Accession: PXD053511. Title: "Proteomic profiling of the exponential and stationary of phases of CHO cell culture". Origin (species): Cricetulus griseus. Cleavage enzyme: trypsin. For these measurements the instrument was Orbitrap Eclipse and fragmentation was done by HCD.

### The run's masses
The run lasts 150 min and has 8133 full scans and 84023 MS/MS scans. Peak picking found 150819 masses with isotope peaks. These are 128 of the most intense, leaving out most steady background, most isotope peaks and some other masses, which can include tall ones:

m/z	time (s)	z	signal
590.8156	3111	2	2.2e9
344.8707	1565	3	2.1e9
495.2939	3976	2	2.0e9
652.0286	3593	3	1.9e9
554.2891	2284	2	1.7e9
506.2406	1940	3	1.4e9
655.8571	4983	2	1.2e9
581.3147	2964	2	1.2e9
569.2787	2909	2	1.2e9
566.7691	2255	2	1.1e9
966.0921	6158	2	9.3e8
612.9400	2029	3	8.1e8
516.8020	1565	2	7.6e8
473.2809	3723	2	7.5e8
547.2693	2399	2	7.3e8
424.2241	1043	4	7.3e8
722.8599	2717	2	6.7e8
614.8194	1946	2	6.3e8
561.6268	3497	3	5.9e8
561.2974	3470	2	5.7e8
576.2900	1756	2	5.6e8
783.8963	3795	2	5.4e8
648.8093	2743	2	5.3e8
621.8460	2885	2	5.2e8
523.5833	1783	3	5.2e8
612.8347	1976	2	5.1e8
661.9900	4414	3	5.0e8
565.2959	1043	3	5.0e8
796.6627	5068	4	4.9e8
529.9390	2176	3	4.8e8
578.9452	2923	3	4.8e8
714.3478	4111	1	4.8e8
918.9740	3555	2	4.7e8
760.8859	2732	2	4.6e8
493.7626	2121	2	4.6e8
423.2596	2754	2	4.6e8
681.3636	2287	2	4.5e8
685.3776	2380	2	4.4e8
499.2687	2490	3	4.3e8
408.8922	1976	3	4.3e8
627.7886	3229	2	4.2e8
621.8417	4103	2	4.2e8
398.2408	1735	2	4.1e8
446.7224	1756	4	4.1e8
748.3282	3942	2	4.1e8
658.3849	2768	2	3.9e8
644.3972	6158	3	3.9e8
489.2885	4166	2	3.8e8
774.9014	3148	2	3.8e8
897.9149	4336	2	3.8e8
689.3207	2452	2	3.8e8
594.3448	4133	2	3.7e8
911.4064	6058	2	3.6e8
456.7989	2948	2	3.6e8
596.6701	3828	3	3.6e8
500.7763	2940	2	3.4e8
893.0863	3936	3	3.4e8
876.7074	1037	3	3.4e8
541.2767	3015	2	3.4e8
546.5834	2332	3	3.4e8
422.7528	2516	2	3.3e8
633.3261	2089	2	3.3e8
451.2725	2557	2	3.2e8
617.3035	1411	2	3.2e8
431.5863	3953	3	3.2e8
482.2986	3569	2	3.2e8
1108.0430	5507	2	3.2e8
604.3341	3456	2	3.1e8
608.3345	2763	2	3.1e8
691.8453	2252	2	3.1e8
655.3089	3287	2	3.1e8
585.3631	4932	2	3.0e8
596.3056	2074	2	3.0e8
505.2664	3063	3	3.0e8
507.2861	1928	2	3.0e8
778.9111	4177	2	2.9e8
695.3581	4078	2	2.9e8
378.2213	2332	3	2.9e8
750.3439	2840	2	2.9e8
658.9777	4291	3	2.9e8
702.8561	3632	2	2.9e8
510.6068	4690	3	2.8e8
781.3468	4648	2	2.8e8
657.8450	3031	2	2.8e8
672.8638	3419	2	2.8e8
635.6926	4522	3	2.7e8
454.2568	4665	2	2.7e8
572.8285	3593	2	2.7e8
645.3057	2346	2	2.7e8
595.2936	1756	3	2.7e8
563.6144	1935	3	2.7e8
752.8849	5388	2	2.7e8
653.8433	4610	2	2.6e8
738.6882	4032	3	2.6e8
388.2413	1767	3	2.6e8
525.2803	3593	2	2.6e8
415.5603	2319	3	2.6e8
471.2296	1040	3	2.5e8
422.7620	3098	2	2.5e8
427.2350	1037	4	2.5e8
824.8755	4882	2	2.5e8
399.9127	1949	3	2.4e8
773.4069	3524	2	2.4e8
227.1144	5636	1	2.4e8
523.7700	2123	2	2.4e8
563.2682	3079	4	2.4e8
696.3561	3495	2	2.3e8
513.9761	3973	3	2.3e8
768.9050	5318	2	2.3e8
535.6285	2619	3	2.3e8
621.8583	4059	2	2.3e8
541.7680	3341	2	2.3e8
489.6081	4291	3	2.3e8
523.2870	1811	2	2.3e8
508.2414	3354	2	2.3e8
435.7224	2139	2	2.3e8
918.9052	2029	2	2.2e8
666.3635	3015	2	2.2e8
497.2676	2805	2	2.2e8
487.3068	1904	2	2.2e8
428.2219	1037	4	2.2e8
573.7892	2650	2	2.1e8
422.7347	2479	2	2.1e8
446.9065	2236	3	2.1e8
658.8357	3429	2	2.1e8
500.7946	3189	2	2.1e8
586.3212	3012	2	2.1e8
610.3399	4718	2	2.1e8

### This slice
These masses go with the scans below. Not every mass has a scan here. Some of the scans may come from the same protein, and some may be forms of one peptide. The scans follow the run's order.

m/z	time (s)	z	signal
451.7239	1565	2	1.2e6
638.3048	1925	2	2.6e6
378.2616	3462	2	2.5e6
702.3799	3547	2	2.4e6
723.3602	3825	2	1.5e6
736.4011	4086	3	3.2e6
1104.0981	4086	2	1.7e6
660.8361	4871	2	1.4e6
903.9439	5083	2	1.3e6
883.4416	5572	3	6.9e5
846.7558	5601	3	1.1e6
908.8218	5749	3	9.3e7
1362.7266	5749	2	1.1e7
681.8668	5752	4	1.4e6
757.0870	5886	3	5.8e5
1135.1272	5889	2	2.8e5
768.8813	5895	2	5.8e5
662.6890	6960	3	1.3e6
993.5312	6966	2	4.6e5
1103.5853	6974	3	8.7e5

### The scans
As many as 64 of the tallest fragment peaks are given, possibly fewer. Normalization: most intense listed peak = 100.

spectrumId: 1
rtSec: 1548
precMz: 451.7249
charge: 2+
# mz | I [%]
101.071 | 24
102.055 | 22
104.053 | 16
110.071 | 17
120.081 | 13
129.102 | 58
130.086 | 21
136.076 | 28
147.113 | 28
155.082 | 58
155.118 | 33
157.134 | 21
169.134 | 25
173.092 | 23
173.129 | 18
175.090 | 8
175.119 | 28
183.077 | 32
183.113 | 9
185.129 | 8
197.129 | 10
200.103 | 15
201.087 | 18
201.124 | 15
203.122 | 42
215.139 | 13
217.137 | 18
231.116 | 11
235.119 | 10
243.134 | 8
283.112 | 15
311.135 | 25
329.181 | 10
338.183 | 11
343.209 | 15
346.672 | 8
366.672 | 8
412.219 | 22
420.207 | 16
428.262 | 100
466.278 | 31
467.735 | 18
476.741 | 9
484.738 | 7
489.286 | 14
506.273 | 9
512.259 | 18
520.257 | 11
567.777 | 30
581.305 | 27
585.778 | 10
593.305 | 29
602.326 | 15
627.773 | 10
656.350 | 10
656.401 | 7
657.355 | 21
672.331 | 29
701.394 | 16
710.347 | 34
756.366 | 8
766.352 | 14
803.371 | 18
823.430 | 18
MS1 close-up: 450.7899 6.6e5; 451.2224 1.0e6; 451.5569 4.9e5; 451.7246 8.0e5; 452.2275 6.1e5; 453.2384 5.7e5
Labelled peaks: y1 (175.119), y4 (428.262), y6 (672.331), y7 (803.371), b2 (231.116), a2 (203.122), immonium E (102.055), immonium M (104.053)
Top candidate: VMEDPGVR (95%)
From: Translational activator GCN1-like protein (H671_4g13390, A0A061I4X0)
Looks chimeric with: EAQAELEDYRK (3+), giving y1 (147.113), b2 (201.087), y3 (466.278), y4 (581.305), y5 (710.347), y6 (823.430)

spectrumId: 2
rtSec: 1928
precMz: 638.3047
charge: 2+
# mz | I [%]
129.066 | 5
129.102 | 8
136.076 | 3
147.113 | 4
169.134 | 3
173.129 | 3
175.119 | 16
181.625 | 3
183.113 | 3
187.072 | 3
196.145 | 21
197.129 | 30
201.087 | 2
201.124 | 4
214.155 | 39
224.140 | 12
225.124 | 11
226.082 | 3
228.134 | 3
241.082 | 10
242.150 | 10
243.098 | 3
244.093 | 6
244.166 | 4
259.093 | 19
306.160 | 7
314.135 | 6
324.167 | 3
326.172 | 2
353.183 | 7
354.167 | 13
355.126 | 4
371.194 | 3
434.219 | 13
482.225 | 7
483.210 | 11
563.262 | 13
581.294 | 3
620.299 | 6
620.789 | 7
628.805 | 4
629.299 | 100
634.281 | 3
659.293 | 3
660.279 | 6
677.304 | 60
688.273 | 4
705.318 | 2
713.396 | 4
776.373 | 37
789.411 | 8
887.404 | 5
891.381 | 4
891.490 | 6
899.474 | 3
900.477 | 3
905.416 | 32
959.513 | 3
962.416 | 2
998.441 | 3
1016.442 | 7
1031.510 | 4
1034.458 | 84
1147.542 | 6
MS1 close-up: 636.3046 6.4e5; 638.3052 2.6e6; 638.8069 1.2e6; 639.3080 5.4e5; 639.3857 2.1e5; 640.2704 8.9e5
Labelled peaks: y1 (175.119), y2 (306.160), y3 (434.219), y4 (563.262), y5 (677.304), y6 (776.373), y7 (905.416), y8 (1034.458), y9 (1147.542), b2 (242.150), b3 (371.194), y5-H2O (659.293), y5-NH3 (660.279), y7-H2O (887.404), y8-H2O (1016.442), b2-H2O (224.140), b2-NH3 (225.124), b3-H2O (353.183), b3-NH3 (354.167), b4-H2O (482.225), b4-NH3 (483.210), b5-H2O (581.294), a2 (214.155), precursor-H2O++ (629.299), internal-NE-H2O (226.082), internal-EE-H2O (241.082), internal-NE (244.093), internal-EE (259.093)
Top candidate: QIEEVNEQMR (99%)
From: DnaJ homolog subfamily C member 2 (Dnajc2, A0A8C2LE85)

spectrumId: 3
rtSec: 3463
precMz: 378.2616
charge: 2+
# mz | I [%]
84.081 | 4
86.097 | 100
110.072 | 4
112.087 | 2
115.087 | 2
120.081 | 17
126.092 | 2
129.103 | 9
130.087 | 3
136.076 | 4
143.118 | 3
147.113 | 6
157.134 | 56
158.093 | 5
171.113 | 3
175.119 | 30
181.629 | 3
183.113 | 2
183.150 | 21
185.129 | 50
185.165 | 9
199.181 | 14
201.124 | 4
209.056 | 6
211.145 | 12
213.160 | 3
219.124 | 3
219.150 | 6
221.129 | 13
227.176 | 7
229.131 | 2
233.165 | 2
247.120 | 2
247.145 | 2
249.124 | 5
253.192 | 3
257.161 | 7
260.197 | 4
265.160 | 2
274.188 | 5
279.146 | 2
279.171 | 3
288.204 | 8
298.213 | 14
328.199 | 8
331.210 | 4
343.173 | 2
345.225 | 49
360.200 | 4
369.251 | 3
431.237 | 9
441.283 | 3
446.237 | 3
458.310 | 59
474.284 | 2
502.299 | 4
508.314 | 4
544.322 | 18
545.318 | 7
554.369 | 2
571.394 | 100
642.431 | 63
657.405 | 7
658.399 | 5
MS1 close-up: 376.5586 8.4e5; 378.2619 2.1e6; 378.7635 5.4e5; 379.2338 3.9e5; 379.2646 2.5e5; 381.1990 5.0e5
Labelled peaks: y1 (175.119), y2 (274.188), y3 (345.225), y4 (458.310), y5 (571.394), y6 (642.431), b2 (185.129), b3 (298.213), y1-NH3 (158.093), y2-NH3 (257.161), y3-NH3 (328.199), y4-NH3 (441.283), y5-NH3 (554.369), a2 (157.134), internal-AV-CO (143.118), internal-AV (171.113), internal-LL-CO (199.181), internal-LL (227.176), internal-ALLA (369.251), immonium L/I (86.097), immonium R-NH3 (112.087)
Top candidate: LALLAVR (90%)

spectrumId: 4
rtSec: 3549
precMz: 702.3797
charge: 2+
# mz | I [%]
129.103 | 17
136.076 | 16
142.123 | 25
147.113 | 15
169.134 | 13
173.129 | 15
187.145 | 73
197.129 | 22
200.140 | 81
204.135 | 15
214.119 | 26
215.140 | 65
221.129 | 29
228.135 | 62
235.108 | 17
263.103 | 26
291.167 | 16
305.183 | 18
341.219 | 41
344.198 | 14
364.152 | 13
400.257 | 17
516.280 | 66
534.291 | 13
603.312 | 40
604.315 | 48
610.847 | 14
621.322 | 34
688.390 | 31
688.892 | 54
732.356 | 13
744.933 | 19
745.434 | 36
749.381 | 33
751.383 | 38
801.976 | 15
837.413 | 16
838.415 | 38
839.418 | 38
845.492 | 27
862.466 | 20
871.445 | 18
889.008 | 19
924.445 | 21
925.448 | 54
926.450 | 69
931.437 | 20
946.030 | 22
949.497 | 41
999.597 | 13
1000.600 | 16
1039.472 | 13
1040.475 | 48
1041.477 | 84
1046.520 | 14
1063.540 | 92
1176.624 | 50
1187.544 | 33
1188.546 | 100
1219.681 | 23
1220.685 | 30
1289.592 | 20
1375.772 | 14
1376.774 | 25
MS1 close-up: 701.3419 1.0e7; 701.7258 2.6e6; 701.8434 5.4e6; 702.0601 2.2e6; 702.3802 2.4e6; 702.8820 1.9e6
Labelled peaks: y1 (147.113), y3 (291.167), y6 (534.291), y7 (621.322), y8 (749.381), y9 (862.466), y10 (949.497), y11 (1063.540), y12 (1176.624), b2 (228.135), b3 (341.219), y1-H2O (129.103), y6-H2O (516.280), y7-H2O (603.312), y8-NH3 (732.356), y11-NH3 (1046.520), a2 (200.140)
Top candidate: NLLNSLQSSGVGSK (99%)
From: Translational activator GCN1-like protein (H671_4g13390, A0A061I4X0)
Looks chimeric with: VNNSSLIGVGYTQTLRPGVK (3+), giving b2 (214.119), y4 (400.257), y9 (999.597), y11 (1219.681), y13 (1375.772)

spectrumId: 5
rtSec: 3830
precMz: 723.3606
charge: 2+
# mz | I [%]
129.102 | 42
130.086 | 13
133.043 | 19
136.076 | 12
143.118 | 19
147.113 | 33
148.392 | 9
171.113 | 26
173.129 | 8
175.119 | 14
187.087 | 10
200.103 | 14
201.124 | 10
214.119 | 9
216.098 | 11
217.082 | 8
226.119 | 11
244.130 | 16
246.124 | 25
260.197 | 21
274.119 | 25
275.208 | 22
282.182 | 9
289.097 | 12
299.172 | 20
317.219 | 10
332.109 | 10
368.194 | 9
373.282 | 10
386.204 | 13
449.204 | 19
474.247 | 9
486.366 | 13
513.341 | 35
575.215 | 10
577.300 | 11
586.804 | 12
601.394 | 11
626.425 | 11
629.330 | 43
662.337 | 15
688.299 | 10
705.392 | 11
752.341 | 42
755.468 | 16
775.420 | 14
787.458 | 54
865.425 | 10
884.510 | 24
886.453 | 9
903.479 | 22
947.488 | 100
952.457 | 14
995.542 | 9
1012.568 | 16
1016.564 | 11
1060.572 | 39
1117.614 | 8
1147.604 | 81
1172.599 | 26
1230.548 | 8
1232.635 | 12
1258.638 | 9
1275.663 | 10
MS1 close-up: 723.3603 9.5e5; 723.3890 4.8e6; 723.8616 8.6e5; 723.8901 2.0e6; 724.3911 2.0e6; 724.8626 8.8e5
Labelled peaks: y1 (147.113), y3 (317.219), y5 (513.341), y6 (626.425), y7 (755.468), y8 (884.510), y9 (1012.568), y10 (1172.599), y10++ (586.804), b2 (274.119), y1-H2O (129.102), y1-NH3 (130.086), y9-NH3 (995.542), a2 (246.124), immonium C(cam) (133.043)
Top candidate: SWC[Carbamidomethyl]QEELPVAVK (99%)
From: Translational activator GCN1-like protein (H671_4g13390, A0A061I4X0)
Looks chimeric with: VAQSLC[Carbamidomethyl]GEDLIIK (2+), giving b2 (171.113), y2 (260.197), b3 (299.172), y3 (373.282), b4 (386.204), y4 (486.366), y5 (601.394), y7 (787.458), y8 (947.488), y9 (1060.572), y10 (1147.604), y11 (1275.663)

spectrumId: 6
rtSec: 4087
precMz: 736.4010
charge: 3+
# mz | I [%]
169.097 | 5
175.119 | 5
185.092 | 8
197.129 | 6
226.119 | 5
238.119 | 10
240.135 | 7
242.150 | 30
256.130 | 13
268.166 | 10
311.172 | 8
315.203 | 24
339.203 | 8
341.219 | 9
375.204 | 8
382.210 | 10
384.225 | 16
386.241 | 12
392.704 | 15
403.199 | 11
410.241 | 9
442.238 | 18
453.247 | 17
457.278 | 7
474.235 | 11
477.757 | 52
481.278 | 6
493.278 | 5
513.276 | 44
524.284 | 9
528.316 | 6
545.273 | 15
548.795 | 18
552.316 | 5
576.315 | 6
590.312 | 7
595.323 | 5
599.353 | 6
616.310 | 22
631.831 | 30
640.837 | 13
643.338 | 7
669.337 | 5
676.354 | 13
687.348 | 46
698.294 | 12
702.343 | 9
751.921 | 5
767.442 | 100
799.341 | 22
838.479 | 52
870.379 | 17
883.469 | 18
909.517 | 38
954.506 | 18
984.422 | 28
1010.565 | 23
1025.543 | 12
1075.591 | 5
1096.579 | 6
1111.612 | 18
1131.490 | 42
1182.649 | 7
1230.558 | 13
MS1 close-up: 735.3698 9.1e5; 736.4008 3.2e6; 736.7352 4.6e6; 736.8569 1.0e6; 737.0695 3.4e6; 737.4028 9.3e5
Labelled peaks: y3 (315.203), y4 (386.241), y5 (457.278), y6 (528.316), y7 (599.353), y9 (767.442), y9++ (384.225), y10 (838.479), y11 (909.517), y12 (1010.565), y13 (1111.612), y14 (1182.649), b2 (185.092), b3 (256.130), b4 (403.199), b5 (474.235), b6 (545.273), b7 (616.310), b8 (687.348), b10 (883.469), b11 (954.506), b12 (1025.543), b13 (1096.579), y18-H2O++ (751.921), b3-H2O (238.119), b8-H2O (669.337), a4 (375.204), internal-AP (169.097), internal-PV (197.129), internal-AAP (240.135), internal-VAA (242.150), internal-APV (268.166), internal-AAAP (311.172), internal-AAPV (339.203), internal-PAAAA (382.210), internal-PVAAA (410.241), internal-PAAAAA (453.247)
Top candidate: PSAFAAAAPVAAATTAAPAAAAAPAK (99%)
From: Translational activator GCN1-like protein (H671_4g13390, A0A061I4X0)

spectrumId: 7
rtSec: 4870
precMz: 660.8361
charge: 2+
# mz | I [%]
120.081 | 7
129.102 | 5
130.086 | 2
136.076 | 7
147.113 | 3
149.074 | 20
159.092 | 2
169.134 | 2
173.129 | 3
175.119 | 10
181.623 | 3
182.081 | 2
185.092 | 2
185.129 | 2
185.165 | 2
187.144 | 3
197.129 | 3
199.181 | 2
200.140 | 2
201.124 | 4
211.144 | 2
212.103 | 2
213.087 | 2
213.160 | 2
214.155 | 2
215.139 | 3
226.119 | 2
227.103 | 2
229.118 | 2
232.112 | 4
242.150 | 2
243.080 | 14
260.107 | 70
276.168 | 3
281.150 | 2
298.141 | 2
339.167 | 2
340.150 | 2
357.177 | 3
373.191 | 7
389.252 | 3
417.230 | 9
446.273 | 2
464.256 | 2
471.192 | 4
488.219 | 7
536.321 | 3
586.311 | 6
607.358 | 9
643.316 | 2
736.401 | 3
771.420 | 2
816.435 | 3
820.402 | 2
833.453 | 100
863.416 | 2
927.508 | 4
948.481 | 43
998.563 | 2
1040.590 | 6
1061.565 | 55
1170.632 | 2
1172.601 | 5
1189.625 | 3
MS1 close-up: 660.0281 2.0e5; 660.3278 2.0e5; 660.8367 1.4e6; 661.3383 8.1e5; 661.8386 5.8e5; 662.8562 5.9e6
Labelled peaks: y1 (175.119), y2 (276.168), y3 (389.252), y4 (536.321), y5 (607.358), y6 (736.401), y7 (833.453), y7++ (417.230), y8 (948.481), y9 (1061.565), y10 (1189.625), b2 (260.107), b3 (373.191), b4 (488.219), y7-NH3 (816.435), y10-NH3 (1172.601), y10-H2O++ (586.311), b2-NH3 (243.080), b4-NH3 (471.192), a2 (232.112), internal-DP-CO (185.092), internal-IT-CO (187.144), internal-IT-H2O (197.129), internal-ID-CO (201.124), internal-DP (213.087), internal-QI-CO (214.155), internal-IT (215.139), internal-PE (227.103), internal-ID (229.118), internal-QI (242.150), internal-PEA (298.141), internal-QID (357.177), immonium F (120.081)
Top candidate: MQIDPEAFITR (99%)
From: Translational activator GCN1-like protein (H671_4g13390, A0A061I4X0)

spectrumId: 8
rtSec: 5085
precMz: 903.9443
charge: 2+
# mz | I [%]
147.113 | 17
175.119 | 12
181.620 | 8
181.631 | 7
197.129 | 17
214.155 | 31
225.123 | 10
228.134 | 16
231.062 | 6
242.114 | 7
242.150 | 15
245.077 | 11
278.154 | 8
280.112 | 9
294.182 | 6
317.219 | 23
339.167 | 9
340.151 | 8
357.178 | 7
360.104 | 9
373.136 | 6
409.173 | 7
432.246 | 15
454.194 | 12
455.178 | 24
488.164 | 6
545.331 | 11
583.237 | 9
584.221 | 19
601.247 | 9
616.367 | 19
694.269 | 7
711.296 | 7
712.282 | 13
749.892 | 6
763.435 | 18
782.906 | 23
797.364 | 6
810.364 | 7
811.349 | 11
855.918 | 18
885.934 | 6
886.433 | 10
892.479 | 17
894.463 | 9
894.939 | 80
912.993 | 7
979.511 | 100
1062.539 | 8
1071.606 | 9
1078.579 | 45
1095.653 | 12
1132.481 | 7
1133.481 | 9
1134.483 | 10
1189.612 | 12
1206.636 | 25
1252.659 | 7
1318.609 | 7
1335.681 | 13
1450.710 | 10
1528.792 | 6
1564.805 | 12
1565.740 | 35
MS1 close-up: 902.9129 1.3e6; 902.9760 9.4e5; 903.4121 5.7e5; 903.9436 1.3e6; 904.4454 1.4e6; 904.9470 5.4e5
Labelled peaks: y1 (147.113), y3 (317.219), y4 (432.246), y5 (545.331), y6 (616.367), y7 (763.435), y8 (892.479), y9 (979.511), y10 (1078.579), y11 (1206.636), y12 (1335.681), y13 (1450.710), y14 (1565.740), b2 (242.150), b3 (357.178), b5 (601.247), y11-NH3 (1189.612), b2-NH3 (225.123), b3-H2O (339.167), b3-NH3 (340.151), b4-H2O (454.194), b4-NH3 (455.178), b5-H2O (583.237), b5-NH3 (584.221), b6-H2O (711.296), b6-NH3 (712.282), b7-H2O (810.364), b7-NH3 (811.349), a2 (214.155), precursor-H2O++ (894.939), internal-QV (228.134), internal-DD (231.062), internal-DE (245.077), internal-DDE (360.104), internal-DEQ (373.136), internal-DDEQ (488.164)
Top candidate: QLDDEQVSEFALDGLK (99%)
From: Translational activator GCN1-like protein (H671_4g13390, A0A061I4X0)

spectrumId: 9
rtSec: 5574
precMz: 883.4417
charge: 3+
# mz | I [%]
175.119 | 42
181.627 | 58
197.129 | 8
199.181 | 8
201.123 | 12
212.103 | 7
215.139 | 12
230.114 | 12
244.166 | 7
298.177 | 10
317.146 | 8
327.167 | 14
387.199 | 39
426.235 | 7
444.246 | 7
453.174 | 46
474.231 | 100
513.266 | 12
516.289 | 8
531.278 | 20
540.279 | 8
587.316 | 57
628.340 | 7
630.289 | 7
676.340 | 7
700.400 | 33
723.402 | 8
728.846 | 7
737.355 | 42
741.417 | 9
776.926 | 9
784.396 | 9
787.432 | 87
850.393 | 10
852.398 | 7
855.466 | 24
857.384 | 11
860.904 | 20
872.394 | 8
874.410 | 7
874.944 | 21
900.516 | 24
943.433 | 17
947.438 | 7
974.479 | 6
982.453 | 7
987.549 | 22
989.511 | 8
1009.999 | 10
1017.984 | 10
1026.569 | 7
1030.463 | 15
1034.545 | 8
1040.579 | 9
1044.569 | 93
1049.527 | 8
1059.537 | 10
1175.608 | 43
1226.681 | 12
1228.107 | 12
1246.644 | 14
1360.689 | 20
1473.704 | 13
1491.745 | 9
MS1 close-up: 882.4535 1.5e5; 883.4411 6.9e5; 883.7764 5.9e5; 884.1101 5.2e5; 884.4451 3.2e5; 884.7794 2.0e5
Labelled peaks: y1 (175.119), y3 (387.199), y4 (474.231), y5 (587.316), y6 (700.400), y7 (787.432), y8 (900.516), y9 (987.549), y10 (1044.569), y11 (1175.608), y12 (1246.644), y13 (1360.689), b2 (215.139), b4 (444.246), b5 (531.278), b7 (741.417), b8 (855.466), b14 (1473.704), y10-H2O (1026.569), b2-H2O (197.129), b3-H2O (298.177), b4-H2O (426.235), b5-H2O (513.266), b7-H2O (723.402), internal-SL (201.123), internal-TQ-H2O (212.103), internal-TQ (230.114), internal-TQS (317.146), internal-PLNQS (540.279)
Top candidate: ITTQSPLNQSSMNAMGSLSILSPDR (99%)
From: Translational activator GCN1-like protein (H671_4g13390, A0A061I4X0)

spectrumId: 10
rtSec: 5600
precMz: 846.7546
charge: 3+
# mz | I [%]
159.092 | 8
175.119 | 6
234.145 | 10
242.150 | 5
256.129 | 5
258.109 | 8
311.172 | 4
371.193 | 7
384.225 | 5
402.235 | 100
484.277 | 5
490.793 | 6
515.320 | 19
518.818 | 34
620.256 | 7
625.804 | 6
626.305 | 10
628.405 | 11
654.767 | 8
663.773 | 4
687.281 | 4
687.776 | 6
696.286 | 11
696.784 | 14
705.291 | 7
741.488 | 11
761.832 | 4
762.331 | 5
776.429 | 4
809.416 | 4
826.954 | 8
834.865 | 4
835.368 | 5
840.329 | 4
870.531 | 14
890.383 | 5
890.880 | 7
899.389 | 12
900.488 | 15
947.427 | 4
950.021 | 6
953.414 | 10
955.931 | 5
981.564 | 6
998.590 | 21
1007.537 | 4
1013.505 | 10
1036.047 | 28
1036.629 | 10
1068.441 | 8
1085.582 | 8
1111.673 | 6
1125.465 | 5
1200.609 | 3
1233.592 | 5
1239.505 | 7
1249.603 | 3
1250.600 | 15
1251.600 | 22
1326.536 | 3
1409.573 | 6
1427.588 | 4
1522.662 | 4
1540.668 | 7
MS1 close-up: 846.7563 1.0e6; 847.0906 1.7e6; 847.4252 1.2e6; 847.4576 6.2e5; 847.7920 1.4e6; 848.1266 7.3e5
Labelled peaks: nothing assigned
Top candidate: no peptide assigned

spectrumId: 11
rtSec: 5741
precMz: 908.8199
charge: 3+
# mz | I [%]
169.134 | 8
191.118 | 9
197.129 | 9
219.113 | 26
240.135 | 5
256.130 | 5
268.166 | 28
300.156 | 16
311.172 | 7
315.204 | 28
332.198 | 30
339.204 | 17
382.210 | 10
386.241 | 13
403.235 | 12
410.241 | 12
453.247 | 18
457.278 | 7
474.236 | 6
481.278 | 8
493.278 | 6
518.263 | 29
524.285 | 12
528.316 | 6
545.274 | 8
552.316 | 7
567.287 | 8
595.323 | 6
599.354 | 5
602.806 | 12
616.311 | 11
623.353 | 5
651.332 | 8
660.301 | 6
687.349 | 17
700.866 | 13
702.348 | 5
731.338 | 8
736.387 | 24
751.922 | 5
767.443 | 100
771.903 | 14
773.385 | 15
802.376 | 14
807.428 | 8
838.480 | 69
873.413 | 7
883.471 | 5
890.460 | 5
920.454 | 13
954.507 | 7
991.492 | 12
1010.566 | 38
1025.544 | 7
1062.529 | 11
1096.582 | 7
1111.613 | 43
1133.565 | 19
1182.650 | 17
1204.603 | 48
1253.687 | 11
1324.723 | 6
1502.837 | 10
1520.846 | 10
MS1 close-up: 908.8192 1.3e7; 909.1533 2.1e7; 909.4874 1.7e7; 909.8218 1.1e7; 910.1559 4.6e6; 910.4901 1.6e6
Compared with scan 6, the neutral mass is about 517.26 Da heavier. The peaks in common include scan 6's y5, y6, y7, y9, y10, y12, y13 and y14. Moved by the same mass: that scan's b2 to 702.348 (b7 here), b3 to 773.385 (b8 here), b4 to 920.454 (b9 here), b5 to 991.492 (b10 here), b6 to 1062.529 (b11 here).
Labelled peaks: y3 (315.204), y4 (386.241), y5 (457.278), y6 (528.316), y7 (599.354), y9 (767.443), y10 (838.480), y12 (1010.566), y13 (1111.613), y14 (1182.650), y15 (1253.687), y16 (1324.723), y18 (1520.846), b2 (219.113), b3 (332.198), b4 (403.235), b5 (518.263), b7 (702.348), b8 (773.385), b9 (920.454), b10 (991.492), b11 (1062.529), b12 (1133.565), b13 (1204.603), y18-H2O (1502.837), y18-H2O++ (751.922), a2 (191.118), internal-PV-CO (169.134), internal-PV (197.129), internal-AAP (240.135), internal-PSA (256.130), internal-APV (268.166), internal-LAD (300.156), internal-AAAP (311.172), internal-AAPV (339.204), internal-PAAAA (382.210), internal-PVAAA (410.241), internal-PAAAAA (453.247), internal-PSAFA (474.236), internal-PSAFAA (545.274)
Top candidate: AFLADPSAFAAAAPVAAATTAAPAAAAAPAK (99%)
From: Translational activator GCN1-like protein (H671_4g13390, A0A061I4X0)

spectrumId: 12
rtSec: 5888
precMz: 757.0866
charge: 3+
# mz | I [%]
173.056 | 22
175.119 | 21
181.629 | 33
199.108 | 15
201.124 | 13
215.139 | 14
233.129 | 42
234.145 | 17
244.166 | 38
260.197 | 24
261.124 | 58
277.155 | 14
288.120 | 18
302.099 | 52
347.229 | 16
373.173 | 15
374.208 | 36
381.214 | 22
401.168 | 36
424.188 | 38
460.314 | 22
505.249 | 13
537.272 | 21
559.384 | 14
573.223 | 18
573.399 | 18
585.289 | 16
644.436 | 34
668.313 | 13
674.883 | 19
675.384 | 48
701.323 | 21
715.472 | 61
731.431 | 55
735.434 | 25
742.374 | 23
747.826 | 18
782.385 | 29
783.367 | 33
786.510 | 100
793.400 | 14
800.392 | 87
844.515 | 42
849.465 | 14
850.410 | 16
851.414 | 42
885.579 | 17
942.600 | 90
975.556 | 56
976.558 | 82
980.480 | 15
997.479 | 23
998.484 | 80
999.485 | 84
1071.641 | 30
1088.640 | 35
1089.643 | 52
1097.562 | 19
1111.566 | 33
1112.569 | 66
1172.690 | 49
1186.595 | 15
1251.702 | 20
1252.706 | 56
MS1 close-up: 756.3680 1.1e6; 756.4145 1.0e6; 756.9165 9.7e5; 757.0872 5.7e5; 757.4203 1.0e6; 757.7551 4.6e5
Labelled peaks: y2 (234.145), y3 (347.229), y4 (460.314), y5 (573.399), y6 (644.436), y7 (715.472), y8 (786.510), y9 (885.579), y10 (942.600), y11 (1071.641), y12 (1172.690), y15++ (735.434), b7 (701.323), b8 (800.392), b10 (998.484), b11 (1097.562), b8-H2O (782.385), b8-NH3 (783.367), b10-H2O (980.480), internal-TEG (288.120), internal-PTVTEG (585.289), b10 isotope (999.485)
Top candidate: AASQNTQVPTVTEGVAAALLLSK (99%)
From: Translational activator GCN1-like protein (H671_4g13390, A0A061I4X0)
Looks chimeric with: YPYLMLGDSLVLK (2+), giving y2 (260.197), b2 (261.124), b3 (424.188), b4 (537.272), y5 (559.384), b5 (668.313), y7 (731.431), y8 (844.515), y9 (975.556), y10 (1088.640), y11 (1251.702)

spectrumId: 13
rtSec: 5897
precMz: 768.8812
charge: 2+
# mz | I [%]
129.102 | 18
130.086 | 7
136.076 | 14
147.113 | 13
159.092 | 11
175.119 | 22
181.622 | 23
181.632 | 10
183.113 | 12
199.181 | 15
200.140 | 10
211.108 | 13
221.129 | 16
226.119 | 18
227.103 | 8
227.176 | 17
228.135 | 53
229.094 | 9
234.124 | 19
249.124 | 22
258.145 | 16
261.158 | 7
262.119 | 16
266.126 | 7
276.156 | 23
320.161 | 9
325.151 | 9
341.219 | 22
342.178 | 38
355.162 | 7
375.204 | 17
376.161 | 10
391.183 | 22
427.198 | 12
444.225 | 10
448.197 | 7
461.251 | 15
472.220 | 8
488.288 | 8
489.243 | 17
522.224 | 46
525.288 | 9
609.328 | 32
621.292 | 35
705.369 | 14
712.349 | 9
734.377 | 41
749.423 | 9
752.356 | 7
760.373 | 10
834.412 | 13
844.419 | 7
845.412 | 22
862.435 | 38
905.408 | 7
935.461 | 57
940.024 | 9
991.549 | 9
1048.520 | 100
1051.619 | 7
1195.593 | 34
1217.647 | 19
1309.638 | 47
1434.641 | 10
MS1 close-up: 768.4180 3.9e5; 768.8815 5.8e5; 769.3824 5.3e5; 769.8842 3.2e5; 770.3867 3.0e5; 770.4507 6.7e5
Labelled peaks: y1 (147.113), y2 (276.156), y3 (391.183), y4 (522.224), y5 (621.292), y6 (734.377), y7 (862.435), y8 (1048.520), y9 (1195.593), y10 (1309.638), b2 (228.135), b3 (342.178), b4 (489.243), y1-H2O (129.102), y1-NH3 (130.086), y2-H2O (258.145), y7-H2O (844.419), y7-NH3 (845.412), b2-NH3 (211.108), b3-NH3 (325.151), b4-NH3 (472.220), a2 (200.140), a4 (461.251), precursor-NH3++ (760.373), internal-NN (229.094), internal-NF-CO (234.124), internal-NF (262.119), internal-QLV (341.219), internal-NNF (376.161), internal-NFW (448.197), immonium W (159.092)
Top candidate: LNNFWQLVMDEK (99%)
From: Translational activator GCN1-like protein (H671_4g13390, A0A061I4X0)

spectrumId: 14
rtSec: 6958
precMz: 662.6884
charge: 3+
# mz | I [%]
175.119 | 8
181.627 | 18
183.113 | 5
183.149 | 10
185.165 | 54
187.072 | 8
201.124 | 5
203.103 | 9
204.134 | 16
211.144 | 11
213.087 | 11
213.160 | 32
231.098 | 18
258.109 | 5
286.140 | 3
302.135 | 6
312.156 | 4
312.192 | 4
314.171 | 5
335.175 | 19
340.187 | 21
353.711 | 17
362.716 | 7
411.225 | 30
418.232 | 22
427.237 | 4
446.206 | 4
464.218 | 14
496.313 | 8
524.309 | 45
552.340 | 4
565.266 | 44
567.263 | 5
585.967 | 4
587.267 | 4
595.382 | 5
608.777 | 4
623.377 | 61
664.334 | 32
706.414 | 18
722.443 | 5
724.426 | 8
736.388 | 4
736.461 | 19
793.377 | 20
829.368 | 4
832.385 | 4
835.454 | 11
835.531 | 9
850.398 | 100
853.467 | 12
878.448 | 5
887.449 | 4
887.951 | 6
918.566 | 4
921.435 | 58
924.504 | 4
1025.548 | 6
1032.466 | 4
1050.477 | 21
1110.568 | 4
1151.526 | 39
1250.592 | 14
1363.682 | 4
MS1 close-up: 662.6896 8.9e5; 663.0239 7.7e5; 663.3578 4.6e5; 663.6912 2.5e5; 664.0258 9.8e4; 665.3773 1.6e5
Labelled peaks: y2 (204.134), y3 (335.175), y4 (464.218), y5 (565.266), y6 (664.334), y7 (793.377), y8 (850.398), y9 (921.435), y10 (1050.477), y11 (1151.526), y12 (1250.592), y13 (1363.682), y17++ (887.449), b2 (213.160), b5 (552.340), b6 (623.377), b7 (736.461), b8 (835.531), y4-H2O (446.206), y8-H2O (832.385), y10-H2O (1032.466), y11-H2O++ (567.263), y17-H2O++ (878.448), b9-H2O (918.566), a2 (185.165), a6 (595.382), internal-VT-H2O (183.113), internal-LP-CO (183.149), internal-GE (187.072), internal-VT (201.124), internal-TE-CO (203.103), internal-LP (211.144), internal-TE-H2O (213.087), internal-TE (231.098), internal-EAG (258.109), internal-GEV (286.140), internal-TEA (302.135), internal-LEA (314.171), internal-PLE (340.187), internal-PLEA (411.225), internal-PLEAL (524.309), y17++ isotope (887.951)
Top candidate: VLPLEALVTEAGEVTEMGK (99%)
From: Translational activator GCN1-like protein (H671_4g13390, A0A061I4X0)

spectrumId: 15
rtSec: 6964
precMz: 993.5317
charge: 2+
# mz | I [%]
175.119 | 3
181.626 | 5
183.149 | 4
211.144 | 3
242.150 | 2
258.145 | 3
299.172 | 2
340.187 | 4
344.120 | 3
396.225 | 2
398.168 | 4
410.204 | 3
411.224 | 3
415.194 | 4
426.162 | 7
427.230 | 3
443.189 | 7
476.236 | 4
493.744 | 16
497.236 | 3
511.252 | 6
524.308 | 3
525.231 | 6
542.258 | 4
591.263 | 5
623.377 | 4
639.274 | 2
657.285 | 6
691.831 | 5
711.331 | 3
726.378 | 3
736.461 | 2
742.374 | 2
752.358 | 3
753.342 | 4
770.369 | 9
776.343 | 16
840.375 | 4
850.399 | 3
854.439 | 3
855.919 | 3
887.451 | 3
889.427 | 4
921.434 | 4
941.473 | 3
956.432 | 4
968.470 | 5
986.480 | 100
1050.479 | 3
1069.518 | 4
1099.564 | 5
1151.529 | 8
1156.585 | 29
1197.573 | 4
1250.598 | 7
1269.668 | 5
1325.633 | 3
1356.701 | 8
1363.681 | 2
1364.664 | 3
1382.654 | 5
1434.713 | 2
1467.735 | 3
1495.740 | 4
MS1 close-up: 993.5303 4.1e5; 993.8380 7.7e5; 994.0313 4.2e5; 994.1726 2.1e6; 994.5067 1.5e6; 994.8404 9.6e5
The same neutral mass as scan 14, in a different charge state and at about the same time. Recurring here: scan 14's b7, y8, y9, y10, y11, y12, y13 and y17++.
Labelled peaks: y8 (850.399), y9 (921.434), y10 (1050.479), y11 (1151.529), y12 (1250.598), y13 (1363.681), y14 (1434.713), y17++ (887.451), b6 (623.377), b7 (736.461)
Top candidate: VLPLEALVTEAGEVTEMGK (90%)
From: Translational activator GCN1-like protein (H671_4g13390, A0A061I4X0)
Looks chimeric with: NGDGVVDIGELQQGLQSLGIPLGQDAEEK (3+), giving b4 (344.120), b5 (443.189), y4 (476.236), b6 (542.258), y5 (591.263), b7 (657.285), b8 (770.369), y7 (776.343), y8 (889.427), b10 (956.432), y9 (986.480), b11 (1069.518), y10 (1099.564), y11 (1156.585), b12 (1197.573), y12 (1269.668), b13 (1325.633), y13 (1356.701), b14 (1382.654), b15 (1495.740)

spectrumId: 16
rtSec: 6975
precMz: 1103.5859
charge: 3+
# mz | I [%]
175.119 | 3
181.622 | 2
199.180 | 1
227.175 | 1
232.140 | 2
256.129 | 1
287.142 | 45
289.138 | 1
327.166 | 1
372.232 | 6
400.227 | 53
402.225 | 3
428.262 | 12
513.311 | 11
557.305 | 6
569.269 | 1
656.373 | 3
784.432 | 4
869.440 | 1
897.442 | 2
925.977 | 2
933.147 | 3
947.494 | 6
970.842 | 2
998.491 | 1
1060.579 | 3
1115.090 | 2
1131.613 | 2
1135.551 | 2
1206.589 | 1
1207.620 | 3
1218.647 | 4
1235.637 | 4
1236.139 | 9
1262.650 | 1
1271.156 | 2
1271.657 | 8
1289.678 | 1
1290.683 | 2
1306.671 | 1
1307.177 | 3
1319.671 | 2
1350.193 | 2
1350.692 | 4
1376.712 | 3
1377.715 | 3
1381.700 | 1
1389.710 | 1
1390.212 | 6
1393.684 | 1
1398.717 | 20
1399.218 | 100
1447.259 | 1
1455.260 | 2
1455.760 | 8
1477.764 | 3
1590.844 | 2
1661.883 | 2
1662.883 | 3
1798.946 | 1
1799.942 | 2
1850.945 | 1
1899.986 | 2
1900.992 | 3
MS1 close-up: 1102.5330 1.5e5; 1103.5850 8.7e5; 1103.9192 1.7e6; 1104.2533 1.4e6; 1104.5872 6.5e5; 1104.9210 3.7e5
Labelled peaks: y1 (175.119), y2 (232.140), y4 (428.262), y5 (557.305), y6 (656.373), y7 (784.432), y8 (947.494), y9 (1060.579), y10 (1131.613), y11 (1218.647), y12 (1289.678), y13 (1376.712), y14 (1477.764), y15 (1590.844), y16 (1661.883), y17 (1798.946), y18 (1899.986), y25++ (1235.637), y26++ (1271.156), y27++ (1306.671), y28++ (1350.193), y29++ (1398.717), y30++ (1455.260), b2 (287.142), b3 (400.227), b4 (513.311), y26-NH3++ (1262.650), y29-H2O++ (1389.710), y29-NH3++ (1390.212), a3 (372.232), internal-LL-CO (199.180), internal-LL (227.175), internal-PSA (256.129), internal-PSAA (327.166), y25++ isotope (1236.139), y12 isotope (1290.683), y27++ isotope (1307.177), y28++ isotope (1350.692), y13 isotope (1377.715), y16 isotope (1662.883), y17 isotope (1799.942), y18 isotope (1900.992)
Top candidate: [Acetyl]-MLLLPSAAGGQGTAVTHALTSASALYQVEPVGR (99%)
From: DnaJ homolog subfamily C member 2 (Dnajc2, A0A8C2LE85)

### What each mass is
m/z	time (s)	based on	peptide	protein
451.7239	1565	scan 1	VMEDPGVR	Translational activator GCN1-like protein (A0A061I4X0)
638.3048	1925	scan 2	QIEEVNEQMR	Dnajc2
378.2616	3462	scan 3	LALLAVR	-
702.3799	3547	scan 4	NLLNSLQSSGVGSK	Translational activator GCN1-like protein (A0A061I4X0)
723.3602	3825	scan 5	SWC[Carbamidomethyl]QEELPVAVK	Translational activator GCN1-like protein (A0A061I4X0)
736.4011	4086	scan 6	PSAFAAAAPVAAATTAAPAAAAAPAK	Translational activator GCN1-like protein (A0A061I4X0)
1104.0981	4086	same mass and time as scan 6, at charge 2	PSAFAAAAPVAAATTAAPAAAAAPAK	Translational activator GCN1-like protein (A0A061I4X0)
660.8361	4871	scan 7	MQIDPEAFITR	Translational activator GCN1-like protein (A0A061I4X0)
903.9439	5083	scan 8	QLDDEQVSEFALDGLK	Translational activator GCN1-like protein (A0A061I4X0)
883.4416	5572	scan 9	ITTQSPLNQSSMNAMGSLSILSPDR	Translational activator GCN1-like protein (A0A061I4X0)
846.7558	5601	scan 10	unknown	-
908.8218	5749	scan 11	AFLADPSAFAAAAPVAAATTAAPAAAAAPAK	Translational activator GCN1-like protein (A0A061I4X0)
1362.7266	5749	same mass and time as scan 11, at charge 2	AFLADPSAFAAAAPVAAATTAAPAAAAAPAK	Translational activator GCN1-like protein (A0A061I4X0)
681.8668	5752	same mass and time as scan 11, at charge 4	AFLADPSAFAAAAPVAAATTAAPAAAAAPAK	Translational activator GCN1-like protein (A0A061I4X0)
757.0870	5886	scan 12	AASQNTQVPTVTEGVAAALLLSK	Translational activator GCN1-like protein (A0A061I4X0)
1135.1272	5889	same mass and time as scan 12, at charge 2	AASQNTQVPTVTEGVAAALLLSK	Translational activator GCN1-like protein (A0A061I4X0)
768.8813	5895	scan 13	LNNFWQLVMDEK	Translational activator GCN1-like protein (A0A061I4X0)
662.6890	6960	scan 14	VLPLEALVTEAGEVTEMGK	Translational activator GCN1-like protein (A0A061I4X0)
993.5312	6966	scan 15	VLPLEALVTEAGEVTEMGK	Translational activator GCN1-like protein (A0A061I4X0)
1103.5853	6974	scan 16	[Acetyl]-MLLLPSAAGGQGTAVTHALTSASALYQVEPVGR	Dnajc2

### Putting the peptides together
- Scans 1, 4, 5, 6, 7, 8, 9, 11, 12, 13, 14 and 15: 11 peptides of Translational activator GCN1-like protein (H671_4g13390, A0A061I4X0). These scans cover residues 102-132, 223-236, 620-642, 654-665, 761-779, 838-848, 857-881, 1076-1087, 2018-2033 and 2377-2384 of its 2654 residues.
- Scans 2 and 16: 2 peptides of DnaJ homolog subfamily C member 2 (Dnajc2, A0A8C2LE85). These scans cover residues 1-33 and 414-423 of its 621 residues.